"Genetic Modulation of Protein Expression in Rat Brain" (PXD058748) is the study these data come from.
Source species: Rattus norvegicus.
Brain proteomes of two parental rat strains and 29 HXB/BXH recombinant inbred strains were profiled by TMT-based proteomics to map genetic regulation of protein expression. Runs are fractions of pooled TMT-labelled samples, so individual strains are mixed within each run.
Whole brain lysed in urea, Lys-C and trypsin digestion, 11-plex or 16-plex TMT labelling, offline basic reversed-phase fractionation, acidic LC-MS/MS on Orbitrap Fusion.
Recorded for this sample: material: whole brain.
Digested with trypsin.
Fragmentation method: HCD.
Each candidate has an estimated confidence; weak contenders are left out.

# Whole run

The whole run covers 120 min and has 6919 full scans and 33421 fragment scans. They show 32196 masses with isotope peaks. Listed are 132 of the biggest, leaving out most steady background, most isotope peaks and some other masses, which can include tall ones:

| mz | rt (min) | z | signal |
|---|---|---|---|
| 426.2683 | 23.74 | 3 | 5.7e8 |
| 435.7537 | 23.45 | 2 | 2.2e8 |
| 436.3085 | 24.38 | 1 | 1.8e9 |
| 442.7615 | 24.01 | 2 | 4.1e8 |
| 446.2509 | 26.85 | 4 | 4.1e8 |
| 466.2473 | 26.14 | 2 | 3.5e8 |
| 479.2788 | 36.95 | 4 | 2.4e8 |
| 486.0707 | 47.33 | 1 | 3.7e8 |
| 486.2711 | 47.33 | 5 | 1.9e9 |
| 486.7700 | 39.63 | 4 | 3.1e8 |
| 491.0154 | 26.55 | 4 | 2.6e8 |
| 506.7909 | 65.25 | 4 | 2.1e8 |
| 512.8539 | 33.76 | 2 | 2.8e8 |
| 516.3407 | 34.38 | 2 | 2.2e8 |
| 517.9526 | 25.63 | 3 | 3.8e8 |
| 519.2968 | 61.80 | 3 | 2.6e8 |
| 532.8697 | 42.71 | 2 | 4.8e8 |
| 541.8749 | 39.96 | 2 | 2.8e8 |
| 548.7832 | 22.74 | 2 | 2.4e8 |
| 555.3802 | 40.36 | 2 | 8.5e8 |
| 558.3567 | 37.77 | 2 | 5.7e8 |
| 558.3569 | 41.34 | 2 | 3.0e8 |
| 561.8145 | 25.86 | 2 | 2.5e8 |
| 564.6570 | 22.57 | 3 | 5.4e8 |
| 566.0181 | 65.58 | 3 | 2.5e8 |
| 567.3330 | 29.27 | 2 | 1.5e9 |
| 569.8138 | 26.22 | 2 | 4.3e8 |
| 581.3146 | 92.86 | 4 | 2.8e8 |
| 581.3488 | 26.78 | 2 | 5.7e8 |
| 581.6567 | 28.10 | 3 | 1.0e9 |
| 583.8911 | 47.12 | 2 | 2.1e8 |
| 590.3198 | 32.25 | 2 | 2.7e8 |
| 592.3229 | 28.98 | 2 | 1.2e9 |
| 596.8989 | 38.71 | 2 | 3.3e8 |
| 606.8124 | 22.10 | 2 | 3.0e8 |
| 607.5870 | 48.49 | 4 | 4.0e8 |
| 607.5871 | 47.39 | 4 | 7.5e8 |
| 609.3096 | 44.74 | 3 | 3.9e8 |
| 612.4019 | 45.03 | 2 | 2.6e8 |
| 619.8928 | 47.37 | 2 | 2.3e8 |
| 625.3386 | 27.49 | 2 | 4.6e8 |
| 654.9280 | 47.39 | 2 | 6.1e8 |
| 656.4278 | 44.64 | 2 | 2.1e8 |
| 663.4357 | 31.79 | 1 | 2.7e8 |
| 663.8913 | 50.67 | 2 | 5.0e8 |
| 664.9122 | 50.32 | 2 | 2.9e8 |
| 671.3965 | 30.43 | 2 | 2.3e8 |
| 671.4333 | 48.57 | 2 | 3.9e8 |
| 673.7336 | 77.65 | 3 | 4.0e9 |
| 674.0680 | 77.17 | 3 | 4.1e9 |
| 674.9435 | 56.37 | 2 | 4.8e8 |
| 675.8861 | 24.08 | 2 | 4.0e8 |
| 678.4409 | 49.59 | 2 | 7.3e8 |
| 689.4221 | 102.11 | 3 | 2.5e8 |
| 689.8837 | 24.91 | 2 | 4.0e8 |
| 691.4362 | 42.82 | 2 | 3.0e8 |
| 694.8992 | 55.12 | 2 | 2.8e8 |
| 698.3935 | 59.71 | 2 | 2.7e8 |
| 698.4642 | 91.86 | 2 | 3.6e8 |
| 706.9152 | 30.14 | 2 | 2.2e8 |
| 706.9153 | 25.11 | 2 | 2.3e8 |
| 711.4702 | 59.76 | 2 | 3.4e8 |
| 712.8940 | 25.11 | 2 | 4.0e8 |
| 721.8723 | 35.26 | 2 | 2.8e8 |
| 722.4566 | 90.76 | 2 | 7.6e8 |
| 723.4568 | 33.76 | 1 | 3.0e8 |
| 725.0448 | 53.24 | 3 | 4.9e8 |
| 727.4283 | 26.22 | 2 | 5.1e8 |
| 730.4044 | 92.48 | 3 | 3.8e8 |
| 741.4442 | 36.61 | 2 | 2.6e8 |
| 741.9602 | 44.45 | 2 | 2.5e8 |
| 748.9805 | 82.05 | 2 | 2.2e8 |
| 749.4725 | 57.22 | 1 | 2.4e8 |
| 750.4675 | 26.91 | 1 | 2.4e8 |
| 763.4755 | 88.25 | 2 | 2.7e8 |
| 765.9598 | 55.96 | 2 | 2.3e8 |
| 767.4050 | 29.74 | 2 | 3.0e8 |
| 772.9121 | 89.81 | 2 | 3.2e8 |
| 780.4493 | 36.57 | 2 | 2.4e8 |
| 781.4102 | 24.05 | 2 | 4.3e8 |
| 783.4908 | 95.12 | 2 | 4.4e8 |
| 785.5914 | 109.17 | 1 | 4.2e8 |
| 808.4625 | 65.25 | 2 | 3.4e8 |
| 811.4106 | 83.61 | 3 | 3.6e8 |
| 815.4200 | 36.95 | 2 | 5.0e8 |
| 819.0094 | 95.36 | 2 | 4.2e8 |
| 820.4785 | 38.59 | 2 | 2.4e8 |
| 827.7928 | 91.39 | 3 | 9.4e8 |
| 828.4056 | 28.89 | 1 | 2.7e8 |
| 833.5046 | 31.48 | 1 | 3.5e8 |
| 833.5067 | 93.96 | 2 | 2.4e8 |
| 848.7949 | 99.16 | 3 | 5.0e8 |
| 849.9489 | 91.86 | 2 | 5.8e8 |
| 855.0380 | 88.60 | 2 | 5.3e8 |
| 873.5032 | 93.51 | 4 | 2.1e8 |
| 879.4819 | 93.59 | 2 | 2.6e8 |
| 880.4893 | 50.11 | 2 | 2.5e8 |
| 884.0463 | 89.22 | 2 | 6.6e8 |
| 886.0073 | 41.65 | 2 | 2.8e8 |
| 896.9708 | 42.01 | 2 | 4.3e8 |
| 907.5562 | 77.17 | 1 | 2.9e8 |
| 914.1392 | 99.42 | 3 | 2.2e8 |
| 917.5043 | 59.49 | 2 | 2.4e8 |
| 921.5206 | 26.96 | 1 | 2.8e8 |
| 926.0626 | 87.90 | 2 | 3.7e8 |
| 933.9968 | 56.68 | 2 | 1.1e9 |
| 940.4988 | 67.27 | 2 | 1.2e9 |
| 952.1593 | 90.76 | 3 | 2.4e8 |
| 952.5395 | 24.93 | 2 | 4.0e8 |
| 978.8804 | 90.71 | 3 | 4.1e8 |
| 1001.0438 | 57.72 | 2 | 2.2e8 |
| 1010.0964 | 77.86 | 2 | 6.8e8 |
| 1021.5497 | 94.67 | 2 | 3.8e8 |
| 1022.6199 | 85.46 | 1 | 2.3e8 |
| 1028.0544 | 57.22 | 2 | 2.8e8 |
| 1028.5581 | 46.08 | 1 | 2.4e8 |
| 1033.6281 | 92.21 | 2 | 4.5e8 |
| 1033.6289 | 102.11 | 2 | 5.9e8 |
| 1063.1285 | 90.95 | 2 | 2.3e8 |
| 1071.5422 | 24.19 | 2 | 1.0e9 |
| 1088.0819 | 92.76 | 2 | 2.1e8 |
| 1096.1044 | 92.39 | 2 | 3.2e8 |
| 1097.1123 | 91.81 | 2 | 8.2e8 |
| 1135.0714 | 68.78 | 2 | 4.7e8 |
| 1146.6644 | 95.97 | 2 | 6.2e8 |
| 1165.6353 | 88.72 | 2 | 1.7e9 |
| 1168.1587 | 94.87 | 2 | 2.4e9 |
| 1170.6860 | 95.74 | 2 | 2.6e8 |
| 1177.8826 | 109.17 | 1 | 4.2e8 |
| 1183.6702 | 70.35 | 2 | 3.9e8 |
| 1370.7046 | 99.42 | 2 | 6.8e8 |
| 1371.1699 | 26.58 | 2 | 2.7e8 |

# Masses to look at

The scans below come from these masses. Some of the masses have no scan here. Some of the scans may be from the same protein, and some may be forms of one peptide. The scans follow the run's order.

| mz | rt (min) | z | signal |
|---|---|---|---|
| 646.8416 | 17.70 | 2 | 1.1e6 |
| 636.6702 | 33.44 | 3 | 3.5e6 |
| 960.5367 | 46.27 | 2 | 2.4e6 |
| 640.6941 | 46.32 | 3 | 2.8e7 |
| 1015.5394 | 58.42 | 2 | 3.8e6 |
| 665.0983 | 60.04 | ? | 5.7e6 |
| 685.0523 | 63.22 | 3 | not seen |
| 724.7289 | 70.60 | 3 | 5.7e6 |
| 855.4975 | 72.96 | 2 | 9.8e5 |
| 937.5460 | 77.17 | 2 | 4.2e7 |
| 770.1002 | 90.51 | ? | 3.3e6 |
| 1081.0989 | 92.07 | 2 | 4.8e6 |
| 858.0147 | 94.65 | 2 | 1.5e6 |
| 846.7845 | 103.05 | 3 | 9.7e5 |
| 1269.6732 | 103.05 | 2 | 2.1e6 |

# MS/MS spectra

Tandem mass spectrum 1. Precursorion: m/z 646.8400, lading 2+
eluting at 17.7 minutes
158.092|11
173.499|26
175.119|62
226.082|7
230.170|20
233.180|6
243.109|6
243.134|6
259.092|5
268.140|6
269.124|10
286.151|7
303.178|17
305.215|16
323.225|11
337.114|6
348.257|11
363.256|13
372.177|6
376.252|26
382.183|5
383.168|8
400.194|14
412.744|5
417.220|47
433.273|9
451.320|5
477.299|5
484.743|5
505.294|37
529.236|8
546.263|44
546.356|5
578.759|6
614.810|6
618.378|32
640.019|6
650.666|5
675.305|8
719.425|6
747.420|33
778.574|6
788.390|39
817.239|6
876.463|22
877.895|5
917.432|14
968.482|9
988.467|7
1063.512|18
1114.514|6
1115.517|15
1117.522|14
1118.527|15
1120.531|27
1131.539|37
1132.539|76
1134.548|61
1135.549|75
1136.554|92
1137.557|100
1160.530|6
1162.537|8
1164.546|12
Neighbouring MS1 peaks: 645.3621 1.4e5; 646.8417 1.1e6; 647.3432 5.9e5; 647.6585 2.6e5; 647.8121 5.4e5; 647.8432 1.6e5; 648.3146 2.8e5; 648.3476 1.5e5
Candidate: (+304.21)-AELEENQR
Assignment confidence: confident
Close rivals: none in contention
Source protein: Transcriptional regulator ATRX (Atrx, A0A8I6GFB1)
Fragment ions: y1 = 175.119, y2 = 303.178, y3 = 417.220, y4 = 546.263, y5 = 675.305, y6 = 788.390, y7 = 917.432, b1 = 376.252, b2 = 505.294, b3 = 618.378, b4 = 747.420, b5 = 876.463, y1-NH3 = 158.092, y2-NH3 = 286.151, y3-NH3 = 400.194, y4-NH3 = 529.236, a1 = 348.257, a2 = 477.299, a4 = 719.425, internal ELE = 372.177, whole tag = 305.215

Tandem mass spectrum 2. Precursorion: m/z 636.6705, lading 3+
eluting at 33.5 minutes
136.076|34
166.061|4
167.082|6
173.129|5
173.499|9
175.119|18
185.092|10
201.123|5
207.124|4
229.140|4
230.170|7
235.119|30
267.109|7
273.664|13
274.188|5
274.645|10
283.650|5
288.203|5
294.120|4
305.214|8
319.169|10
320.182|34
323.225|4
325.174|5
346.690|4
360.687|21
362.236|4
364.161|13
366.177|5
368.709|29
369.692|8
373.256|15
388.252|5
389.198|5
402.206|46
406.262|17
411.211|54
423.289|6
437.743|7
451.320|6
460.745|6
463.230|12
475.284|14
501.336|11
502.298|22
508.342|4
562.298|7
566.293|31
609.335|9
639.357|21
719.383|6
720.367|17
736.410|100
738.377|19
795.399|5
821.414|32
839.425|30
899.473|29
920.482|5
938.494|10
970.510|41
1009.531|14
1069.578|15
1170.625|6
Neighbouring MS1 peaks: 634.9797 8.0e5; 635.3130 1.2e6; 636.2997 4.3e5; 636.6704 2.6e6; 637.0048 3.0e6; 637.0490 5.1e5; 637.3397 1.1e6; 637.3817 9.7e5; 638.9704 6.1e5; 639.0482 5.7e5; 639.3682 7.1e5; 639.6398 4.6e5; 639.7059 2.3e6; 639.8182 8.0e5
Candidate: (+304.21)-TC(+57.02)ATTVAYPHEVVR
Assignment confidence: confident
Close rivals: none in contention
Source protein: Solute carrier family 25 member 36 (Slc25a36, D4ACN9)
Fragment ions: y1 = 175.119, y2 = 274.188, y3 = 373.256, y4 = 502.298, y5 = 639.357, y5^2+ = 320.182, y6 = 736.410, y6^2+ = 368.709, y7 = 899.473, y8 = 970.510, y9 = 1069.578, y10 = 1170.625, b1 = 406.262, b2 = 566.293, b4 = 738.377, b5 = 839.425, b6 = 938.494, b7 = 1009.531, y6-NH3 = 719.383, b4-H2O = 720.367, b5-H2O = 821.414, b6-H2O = 920.482, a3 = 609.335, internal TV-CO = 173.129, internal TV = 201.123, internal PH-CO = 207.124, internal PH = 235.119, internal HE = 267.109, internal PHE = 364.161, internal HEV = 366.177, internal PHEV = 463.230, internal PHEVV = 562.298, imm Y = 136.076, whole tag = 305.214

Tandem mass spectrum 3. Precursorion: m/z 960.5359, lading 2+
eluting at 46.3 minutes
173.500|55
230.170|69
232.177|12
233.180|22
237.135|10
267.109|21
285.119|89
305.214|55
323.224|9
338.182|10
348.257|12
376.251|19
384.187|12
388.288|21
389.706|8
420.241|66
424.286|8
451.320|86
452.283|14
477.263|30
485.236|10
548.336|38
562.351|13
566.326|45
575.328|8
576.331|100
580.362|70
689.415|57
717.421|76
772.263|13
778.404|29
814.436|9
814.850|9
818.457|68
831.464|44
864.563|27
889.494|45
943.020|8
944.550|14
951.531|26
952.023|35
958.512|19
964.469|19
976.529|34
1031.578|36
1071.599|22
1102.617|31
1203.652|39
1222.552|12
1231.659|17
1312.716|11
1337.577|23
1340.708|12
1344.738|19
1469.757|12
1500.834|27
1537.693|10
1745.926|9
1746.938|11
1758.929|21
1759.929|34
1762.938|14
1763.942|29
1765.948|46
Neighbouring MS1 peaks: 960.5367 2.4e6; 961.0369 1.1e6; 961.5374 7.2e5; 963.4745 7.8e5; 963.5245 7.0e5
Candidate: (+304.21)-DGVIEASINHEK(+304.21)
Assignment confidence: confident
Close rivals: none in contention
Source protein: 26S proteasome non-ATPase regulatory subunit 3 (Psmd3, A6HIT6)
Fragment ions: y1 = 451.320, y2 = 580.362, y3 = 717.421, y4 = 831.464, y5 = 944.550, y6 = 1031.578, y7 = 1102.617, y8 = 1231.659, y9 = 1344.738, y11 = 1500.834, b1 = 420.241, b2 = 477.263, b3 = 576.331, b4 = 689.415, b5 = 818.457, b6 = 889.494, b7 = 976.529, b9 = 1203.652, b10 = 1340.708, b11 = 1469.757, y2-H2O = 562.351, y4-NH3 = 814.436, b7-H2O = 958.512, b8-H2O = 1071.599, a3 = 548.336, a10 = 1312.716, prec-H2O^2+ = 951.531, prec-NH3^2+ = 952.023, internal HE = 267.109, whole tag = 305.214
Probable co-eluting peptide: (+304.21)-FNPDGEEEDVTVHE, 2+, precursor 960.94. Ions: y2 = 285.119, y3 = 384.187, y4 = 485.236, b2 = 566.326, b4 = 778.404, b6 = 964.469, b8 = 1222.552, b9 = 1337.577, b11 = 1537.693

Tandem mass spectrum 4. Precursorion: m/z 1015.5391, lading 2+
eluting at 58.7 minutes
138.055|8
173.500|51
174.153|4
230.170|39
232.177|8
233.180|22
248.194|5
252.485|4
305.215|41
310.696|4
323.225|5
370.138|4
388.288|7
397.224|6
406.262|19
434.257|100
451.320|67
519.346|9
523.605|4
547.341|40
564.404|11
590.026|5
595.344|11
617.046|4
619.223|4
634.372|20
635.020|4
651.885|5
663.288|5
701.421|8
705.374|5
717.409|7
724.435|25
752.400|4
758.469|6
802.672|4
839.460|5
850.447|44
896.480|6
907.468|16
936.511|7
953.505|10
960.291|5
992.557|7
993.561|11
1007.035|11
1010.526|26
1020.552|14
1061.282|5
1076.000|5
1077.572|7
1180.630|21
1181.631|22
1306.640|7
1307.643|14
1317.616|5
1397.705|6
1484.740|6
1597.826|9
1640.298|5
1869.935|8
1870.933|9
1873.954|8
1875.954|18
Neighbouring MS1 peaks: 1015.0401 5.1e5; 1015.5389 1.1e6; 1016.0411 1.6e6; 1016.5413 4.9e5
Candidate: (+304.21)-EISTDGLGGGDC(+57.02)LK(+304.21)
Assignment confidence: confident
Close rivals: none in contention
Source protein: 1-acyl-sn-glycerol-3-phosphate acyltransferase (Agpat1, F7EQT9)
Fragment ions: y1 = 451.320, y2 = 564.404, y3 = 724.435, y4 = 839.460, y5 = 896.480, y6 = 953.505, y7 = 1010.526, y9 = 1180.630, b1 = 434.257, b2 = 547.341, b3 = 634.372, b5 = 850.447, b6 = 907.468, b7 = 1020.552, b8 = 1077.572, b11 = 1306.640, b4-H2O = 717.409, a1 = 406.262, a2 = 519.346, a7 = 992.557, prec-NH3^2+ = 1007.035, whole tag = 305.215, y9 isotope = 1181.631

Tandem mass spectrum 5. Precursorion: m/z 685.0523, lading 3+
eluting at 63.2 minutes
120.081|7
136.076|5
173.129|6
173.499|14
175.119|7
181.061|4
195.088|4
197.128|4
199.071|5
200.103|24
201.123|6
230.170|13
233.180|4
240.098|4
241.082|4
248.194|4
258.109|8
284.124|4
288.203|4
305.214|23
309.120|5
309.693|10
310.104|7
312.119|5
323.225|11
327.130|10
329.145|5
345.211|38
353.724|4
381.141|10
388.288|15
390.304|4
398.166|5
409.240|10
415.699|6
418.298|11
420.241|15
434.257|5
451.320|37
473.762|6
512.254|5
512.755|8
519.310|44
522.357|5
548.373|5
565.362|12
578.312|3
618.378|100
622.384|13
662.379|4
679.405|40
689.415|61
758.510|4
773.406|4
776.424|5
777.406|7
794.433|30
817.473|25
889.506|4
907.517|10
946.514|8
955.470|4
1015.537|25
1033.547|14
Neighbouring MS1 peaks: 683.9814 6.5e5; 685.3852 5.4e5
Candidate: (+304.21)-DVVAQESLLDGGNK(+304.21)
Assignment confidence: confident
Close rivals: none in contention
Source protein: Agrin (Agrn, F1LPF2)
Fragment ions: y1 = 451.320, y2 = 565.362, y3 = 622.384, y4 = 679.405, y5 = 794.433, y6 = 907.517, b1 = 420.241, b2 = 519.310, b3 = 618.378, b4 = 689.415, b5 = 817.473, b6 = 946.514, b7 = 1033.547, y4-NH3 = 662.379, y5-H2O = 776.424, y5-NH3 = 777.406, y6-H2O = 889.506, b7-H2O = 1015.537, internal SL-CO = 173.129, internal AQ = 200.103, internal SL = 201.123, internal QE-H2O = 240.098, internal QE = 258.109, internal AQE = 329.145, whole tag = 305.214

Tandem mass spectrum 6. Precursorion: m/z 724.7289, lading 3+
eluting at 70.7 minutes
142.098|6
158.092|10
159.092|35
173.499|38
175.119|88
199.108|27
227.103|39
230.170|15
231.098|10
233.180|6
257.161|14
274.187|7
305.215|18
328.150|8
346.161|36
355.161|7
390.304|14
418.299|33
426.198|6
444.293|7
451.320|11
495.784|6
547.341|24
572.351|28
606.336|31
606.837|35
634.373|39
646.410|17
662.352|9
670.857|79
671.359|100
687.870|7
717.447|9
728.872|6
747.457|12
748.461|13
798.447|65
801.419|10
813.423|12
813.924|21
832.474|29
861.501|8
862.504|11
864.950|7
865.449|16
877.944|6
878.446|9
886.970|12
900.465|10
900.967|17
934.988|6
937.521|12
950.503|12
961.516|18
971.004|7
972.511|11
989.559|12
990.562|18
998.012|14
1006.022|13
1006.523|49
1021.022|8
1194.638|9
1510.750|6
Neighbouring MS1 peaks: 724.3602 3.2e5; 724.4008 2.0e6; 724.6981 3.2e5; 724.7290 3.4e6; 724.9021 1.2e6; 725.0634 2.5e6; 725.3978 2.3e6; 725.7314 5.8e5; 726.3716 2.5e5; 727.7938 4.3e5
Candidate: (+304.21)-LEVADEWARPEQAVVR
Assignment confidence: confident
Close rivals: none in contention
Source protein: Phosphatidylinositol 4,5-bisphosphate 5-phosphatase A (Inpp5j, Q9JMC1)
Fragment ions: y1 = 175.119, y2 = 274.187, y4 = 444.293, y5 = 572.351, y7 = 798.447, y10^2+ = 606.336, y11^2+ = 670.857, y14^2+ = 813.423, y15^2+ = 877.944, b1 = 418.299, b2 = 547.341, b3 = 646.410, b4 = 717.447, b5 = 832.474, b6 = 961.516, b9^2+ = 687.870, b12^2+ = 864.950, b13^2+ = 900.465, y1-NH3 = 158.092, y2-NH3 = 257.161, y8-NH3 = 937.521, y10-NH3 = 1194.638, a1 = 390.304, internal PE-CO = 199.108, internal PE = 227.103, internal PEQ = 355.161, internal PEQA = 426.198, imm W = 159.092, whole tag = 305.215, y10^2+ isotope = 606.837, y11^2+ isotope = 671.359, y14^2+ isotope = 813.924, y15^2+ isotope = 878.446, b13^2+ isotope = 900.967

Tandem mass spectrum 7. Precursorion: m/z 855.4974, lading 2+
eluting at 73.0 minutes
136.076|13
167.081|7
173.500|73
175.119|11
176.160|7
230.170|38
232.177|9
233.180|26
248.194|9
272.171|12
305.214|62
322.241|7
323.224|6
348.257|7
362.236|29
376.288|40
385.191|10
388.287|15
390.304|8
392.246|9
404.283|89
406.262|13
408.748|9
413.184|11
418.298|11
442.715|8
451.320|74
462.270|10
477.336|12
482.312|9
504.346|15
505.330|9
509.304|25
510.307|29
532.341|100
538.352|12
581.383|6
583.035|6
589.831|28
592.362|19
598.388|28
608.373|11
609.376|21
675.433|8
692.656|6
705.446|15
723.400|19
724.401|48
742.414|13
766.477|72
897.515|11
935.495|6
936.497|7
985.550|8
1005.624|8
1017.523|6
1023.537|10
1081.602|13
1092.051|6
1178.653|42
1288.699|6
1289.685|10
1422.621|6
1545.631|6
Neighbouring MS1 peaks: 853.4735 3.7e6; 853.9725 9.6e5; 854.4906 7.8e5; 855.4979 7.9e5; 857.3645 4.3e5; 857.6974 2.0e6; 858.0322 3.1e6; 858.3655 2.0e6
Candidate: (+304.21)-VQPPSMPAFK(+304.21)
Assignment confidence: confident
Close rivals: none in contention
Source protein: Agrin (Agrn, F1LPF2)
Fragment ions: y1 = 451.320, y2 = 598.388, y4 = 766.477, y5 = 897.515, y7 = 1081.602, y8 = 1178.653, y8^2+ = 589.831, b1 = 404.283, b2 = 532.341, y9-H2O = 1288.699, y9-NH3 = 1289.685, a1 = 376.288, a2 = 504.346, internal PPSM = 413.184, whole tag = 305.214

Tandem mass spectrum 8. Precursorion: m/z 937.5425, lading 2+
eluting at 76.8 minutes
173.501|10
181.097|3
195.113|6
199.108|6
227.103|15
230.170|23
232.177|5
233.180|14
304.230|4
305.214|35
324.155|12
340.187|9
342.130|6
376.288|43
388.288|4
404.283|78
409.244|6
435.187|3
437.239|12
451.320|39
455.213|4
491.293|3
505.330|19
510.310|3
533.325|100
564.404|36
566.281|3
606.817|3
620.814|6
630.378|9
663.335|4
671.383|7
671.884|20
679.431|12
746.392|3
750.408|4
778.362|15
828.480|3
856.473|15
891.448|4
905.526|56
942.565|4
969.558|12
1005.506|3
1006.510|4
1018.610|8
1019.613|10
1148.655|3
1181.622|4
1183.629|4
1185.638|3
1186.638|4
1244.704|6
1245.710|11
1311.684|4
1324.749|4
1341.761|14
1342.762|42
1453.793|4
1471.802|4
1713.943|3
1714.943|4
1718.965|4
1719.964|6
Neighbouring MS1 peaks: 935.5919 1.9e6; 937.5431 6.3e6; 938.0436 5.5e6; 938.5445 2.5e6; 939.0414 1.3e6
Candidate: (+304.21)-VEPPELPEDLK(+304.21)
Assignment confidence: confident
Close rivals: none in contention
Source protein: Protein THEM6 (Them6, Q5XIE1)
Fragment ions: y1 = 451.320, y2 = 564.404, y3 = 679.431, y5 = 905.526, y6 = 1018.610, y8 = 1244.704, y9 = 1341.761, y9^2+ = 671.383, b1 = 404.283, b2 = 533.325, b3 = 630.378, b5 = 856.473, b6 = 969.558, a1 = 376.288, a2 = 505.330, a5 = 828.480, internal PP = 195.113, internal EP-CO = 199.108, internal EP = 227.103, internal EPP = 324.155, internal PEL = 340.187, internal PED = 342.130, internal PPEL = 437.239, internal LPED = 455.213, internal PELPE = 566.281, internal PPELPE = 663.335, whole tag = 305.214

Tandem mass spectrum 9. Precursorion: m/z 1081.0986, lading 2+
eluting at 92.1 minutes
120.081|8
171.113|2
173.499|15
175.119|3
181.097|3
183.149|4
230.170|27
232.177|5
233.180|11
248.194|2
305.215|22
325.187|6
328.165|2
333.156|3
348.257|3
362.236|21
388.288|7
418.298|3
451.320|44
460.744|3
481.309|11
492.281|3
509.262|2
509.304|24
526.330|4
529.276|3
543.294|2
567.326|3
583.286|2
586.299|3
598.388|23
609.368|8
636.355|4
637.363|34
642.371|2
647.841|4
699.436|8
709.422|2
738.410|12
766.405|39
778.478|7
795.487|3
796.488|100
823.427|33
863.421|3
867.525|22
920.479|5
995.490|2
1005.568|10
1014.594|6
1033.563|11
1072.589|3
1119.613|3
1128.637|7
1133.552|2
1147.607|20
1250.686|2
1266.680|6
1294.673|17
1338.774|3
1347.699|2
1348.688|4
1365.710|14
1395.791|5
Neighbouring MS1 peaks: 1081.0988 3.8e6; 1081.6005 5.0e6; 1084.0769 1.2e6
Candidate: (+304.21)-GFQEGPLNFAPTFK(+304.21)
Assignment confidence: confident
Close rivals: none in contention
Source protein: Phosphatidylinositol 4,5-bisphosphate 5-phosphatase A (Inpp5j, Q9JMC1)
Fragment ions: y1 = 451.320, y2 = 598.388, y3 = 699.436, y4 = 796.488, y5 = 867.525, y6 = 1014.594, y7 = 1128.637, y9 = 1338.774, y10 = 1395.791, b1 = 362.236, b2 = 509.304, b3 = 637.363, b4 = 766.405, b5 = 823.427, b6 = 920.479, b7 = 1033.563, b8 = 1147.607, b9 = 1294.673, b10 = 1365.710, y4-H2O = 778.478, b10-H2O = 1347.699, b10-NH3 = 1348.688, a2 = 481.309, a3 = 609.368, a4 = 738.410, a7 = 1005.568, a8 = 1119.613, a9 = 1266.680, prec-NH3^2+ = 1072.589, internal PLN = 325.187, internal NFA = 333.156, internal PLNFA = 543.294, imm F = 120.081, whole tag = 305.215

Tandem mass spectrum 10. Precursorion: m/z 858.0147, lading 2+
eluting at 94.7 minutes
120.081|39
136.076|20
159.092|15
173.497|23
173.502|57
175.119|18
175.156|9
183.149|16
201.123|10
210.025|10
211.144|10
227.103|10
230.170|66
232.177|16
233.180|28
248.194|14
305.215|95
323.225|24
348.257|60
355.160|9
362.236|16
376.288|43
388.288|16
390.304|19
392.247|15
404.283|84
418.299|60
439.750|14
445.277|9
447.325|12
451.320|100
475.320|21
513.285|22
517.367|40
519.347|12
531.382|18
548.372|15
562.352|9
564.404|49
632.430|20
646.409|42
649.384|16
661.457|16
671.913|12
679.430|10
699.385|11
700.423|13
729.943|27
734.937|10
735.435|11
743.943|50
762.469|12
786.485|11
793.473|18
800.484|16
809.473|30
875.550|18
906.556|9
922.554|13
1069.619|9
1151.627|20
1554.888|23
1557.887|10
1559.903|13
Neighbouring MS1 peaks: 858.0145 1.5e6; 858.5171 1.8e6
Candidate: (+304.21)-VLEYLNDLK(+304.21)
Assignment confidence: confident
Close rivals: none in contention
Source protein: Multiple inositol polyphosphate phosphatase 1 (Minpp1, O35217)
Fragment ions: y1 = 451.320, y2 = 564.404, y3 = 679.430, y4 = 793.473, y5 = 906.556, y6 = 1069.619, b1 = 404.283, b2 = 517.367, b3 = 646.409, b4 = 809.473, b5 = 922.554, b7 = 1151.627, a1 = 376.288, imm Y = 136.076, whole tag = 305.215

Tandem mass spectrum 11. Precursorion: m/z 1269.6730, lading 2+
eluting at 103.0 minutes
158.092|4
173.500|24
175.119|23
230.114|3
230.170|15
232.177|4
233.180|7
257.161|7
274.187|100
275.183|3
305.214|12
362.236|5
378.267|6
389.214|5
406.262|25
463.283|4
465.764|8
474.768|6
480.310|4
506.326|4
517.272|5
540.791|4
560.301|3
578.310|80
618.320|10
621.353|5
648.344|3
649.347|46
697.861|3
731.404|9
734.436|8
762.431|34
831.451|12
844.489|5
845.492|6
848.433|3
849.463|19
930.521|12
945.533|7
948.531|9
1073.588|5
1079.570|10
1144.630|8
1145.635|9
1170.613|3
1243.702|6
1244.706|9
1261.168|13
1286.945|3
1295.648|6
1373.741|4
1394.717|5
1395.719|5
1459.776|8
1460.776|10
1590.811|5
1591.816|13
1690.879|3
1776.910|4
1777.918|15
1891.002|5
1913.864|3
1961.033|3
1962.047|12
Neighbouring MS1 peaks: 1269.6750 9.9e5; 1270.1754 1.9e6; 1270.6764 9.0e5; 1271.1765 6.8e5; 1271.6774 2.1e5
Candidate: (+304.21)-TGDAISVMSEVAQTLLTQDVR
Assignment confidence: confident
Close rivals: none in contention
Source protein: 1-acyl-sn-glycerol-3-phosphate acyltransferase (Agpat1, F7EQT9)
Fragment ions: y1 = 175.119, y2 = 274.187, y3 = 389.214, y4 = 517.272, y5 = 618.320, y6 = 731.404, y7 = 844.489, y8 = 945.533, y9 = 1073.588, y10 = 1144.630, y11 = 1243.702, y13 = 1459.776, y14 = 1590.811, y16 = 1776.910, y18 = 1961.033, b1 = 406.262, b2 = 463.283, b3 = 578.310, b4 = 649.347, b5 = 762.431, b6 = 849.463, b7 = 948.531, b8 = 1079.570, b10 = 1295.648, b11 = 1394.717, y1-NH3 = 158.092, y2-NH3 = 257.161, b3-H2O = 560.301, b6-H2O = 831.451, b7-H2O = 930.521, a1 = 378.267, a4 = 621.353, a5 = 734.436, prec-NH3^2+ = 1261.168, internal QT = 230.114, whole tag = 305.214, y10 isotope = 1145.635, y11 isotope = 1244.706, b11 isotope = 1395.719, y13 isotope = 1460.776

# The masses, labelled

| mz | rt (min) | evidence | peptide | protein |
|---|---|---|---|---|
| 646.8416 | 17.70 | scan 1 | (+304.21)-AELEENQR | Atrx |
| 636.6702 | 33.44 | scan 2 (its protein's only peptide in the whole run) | (+304.21)-TC(+57.02)ATTVAYPHEVVR | Slc25a36 (rests on one peptide) |
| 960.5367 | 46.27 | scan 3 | (+304.21)-DGVIEASINHEK(+304.21) | Psmd3 |
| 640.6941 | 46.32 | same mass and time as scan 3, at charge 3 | (+304.21)-DGVIEASINHEK(+304.21) | Psmd3 |
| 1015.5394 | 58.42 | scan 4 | (+304.21)-EISTDGLGGGDC(+57.02)LK(+304.21) | Agpat1 |
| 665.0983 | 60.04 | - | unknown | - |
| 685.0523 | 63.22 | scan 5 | (+304.21)-DVVAQESLLDGGNK(+304.21) | Agrn |
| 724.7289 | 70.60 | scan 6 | (+304.21)-LEVADEWARPEQAVVR | Inpp5j |
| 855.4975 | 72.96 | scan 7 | (+304.21)-VQPPSMPAFK(+304.21) | Agrn |
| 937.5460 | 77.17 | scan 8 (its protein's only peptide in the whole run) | (+304.21)-VEPPELPEDLK(+304.21) | Them6 (rests on one peptide) |
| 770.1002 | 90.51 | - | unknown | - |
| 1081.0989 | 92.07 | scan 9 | (+304.21)-GFQEGPLNFAPTFK(+304.21) | Inpp5j |
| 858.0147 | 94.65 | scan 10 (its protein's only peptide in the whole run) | (+304.21)-VLEYLNDLK(+304.21) | Minpp1 (rests on one peptide) |
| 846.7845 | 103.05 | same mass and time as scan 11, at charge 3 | (+304.21)-TGDAISVMSEVAQTLLTQDVR | Agpat1 |
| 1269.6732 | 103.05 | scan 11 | (+304.21)-TGDAISVMSEVAQTLLTQDVR | Agpat1 |

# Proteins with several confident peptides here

- Scans 4 and 11: 2 peptides of 1-acyl-sn-glycerol-3-phosphate acyltransferase (Agpat1, F7EQT9). These scans cover residues 233-253 and 345-358 of its 368 residues.
- Scans 5 and 7: 2 peptides of Agrin (Agrn, F1LPF2). These scans cover residues 80-93 and 1367-1376 of its 2066 residues.
- Scans 6 and 9: 2 peptides of Phosphatidylinositol 4,5-bisphosphate 5-phosphatase A (Inpp5j, Q9JMC1). These scans cover residues 641-654 and 738-753 of its 1001 residues.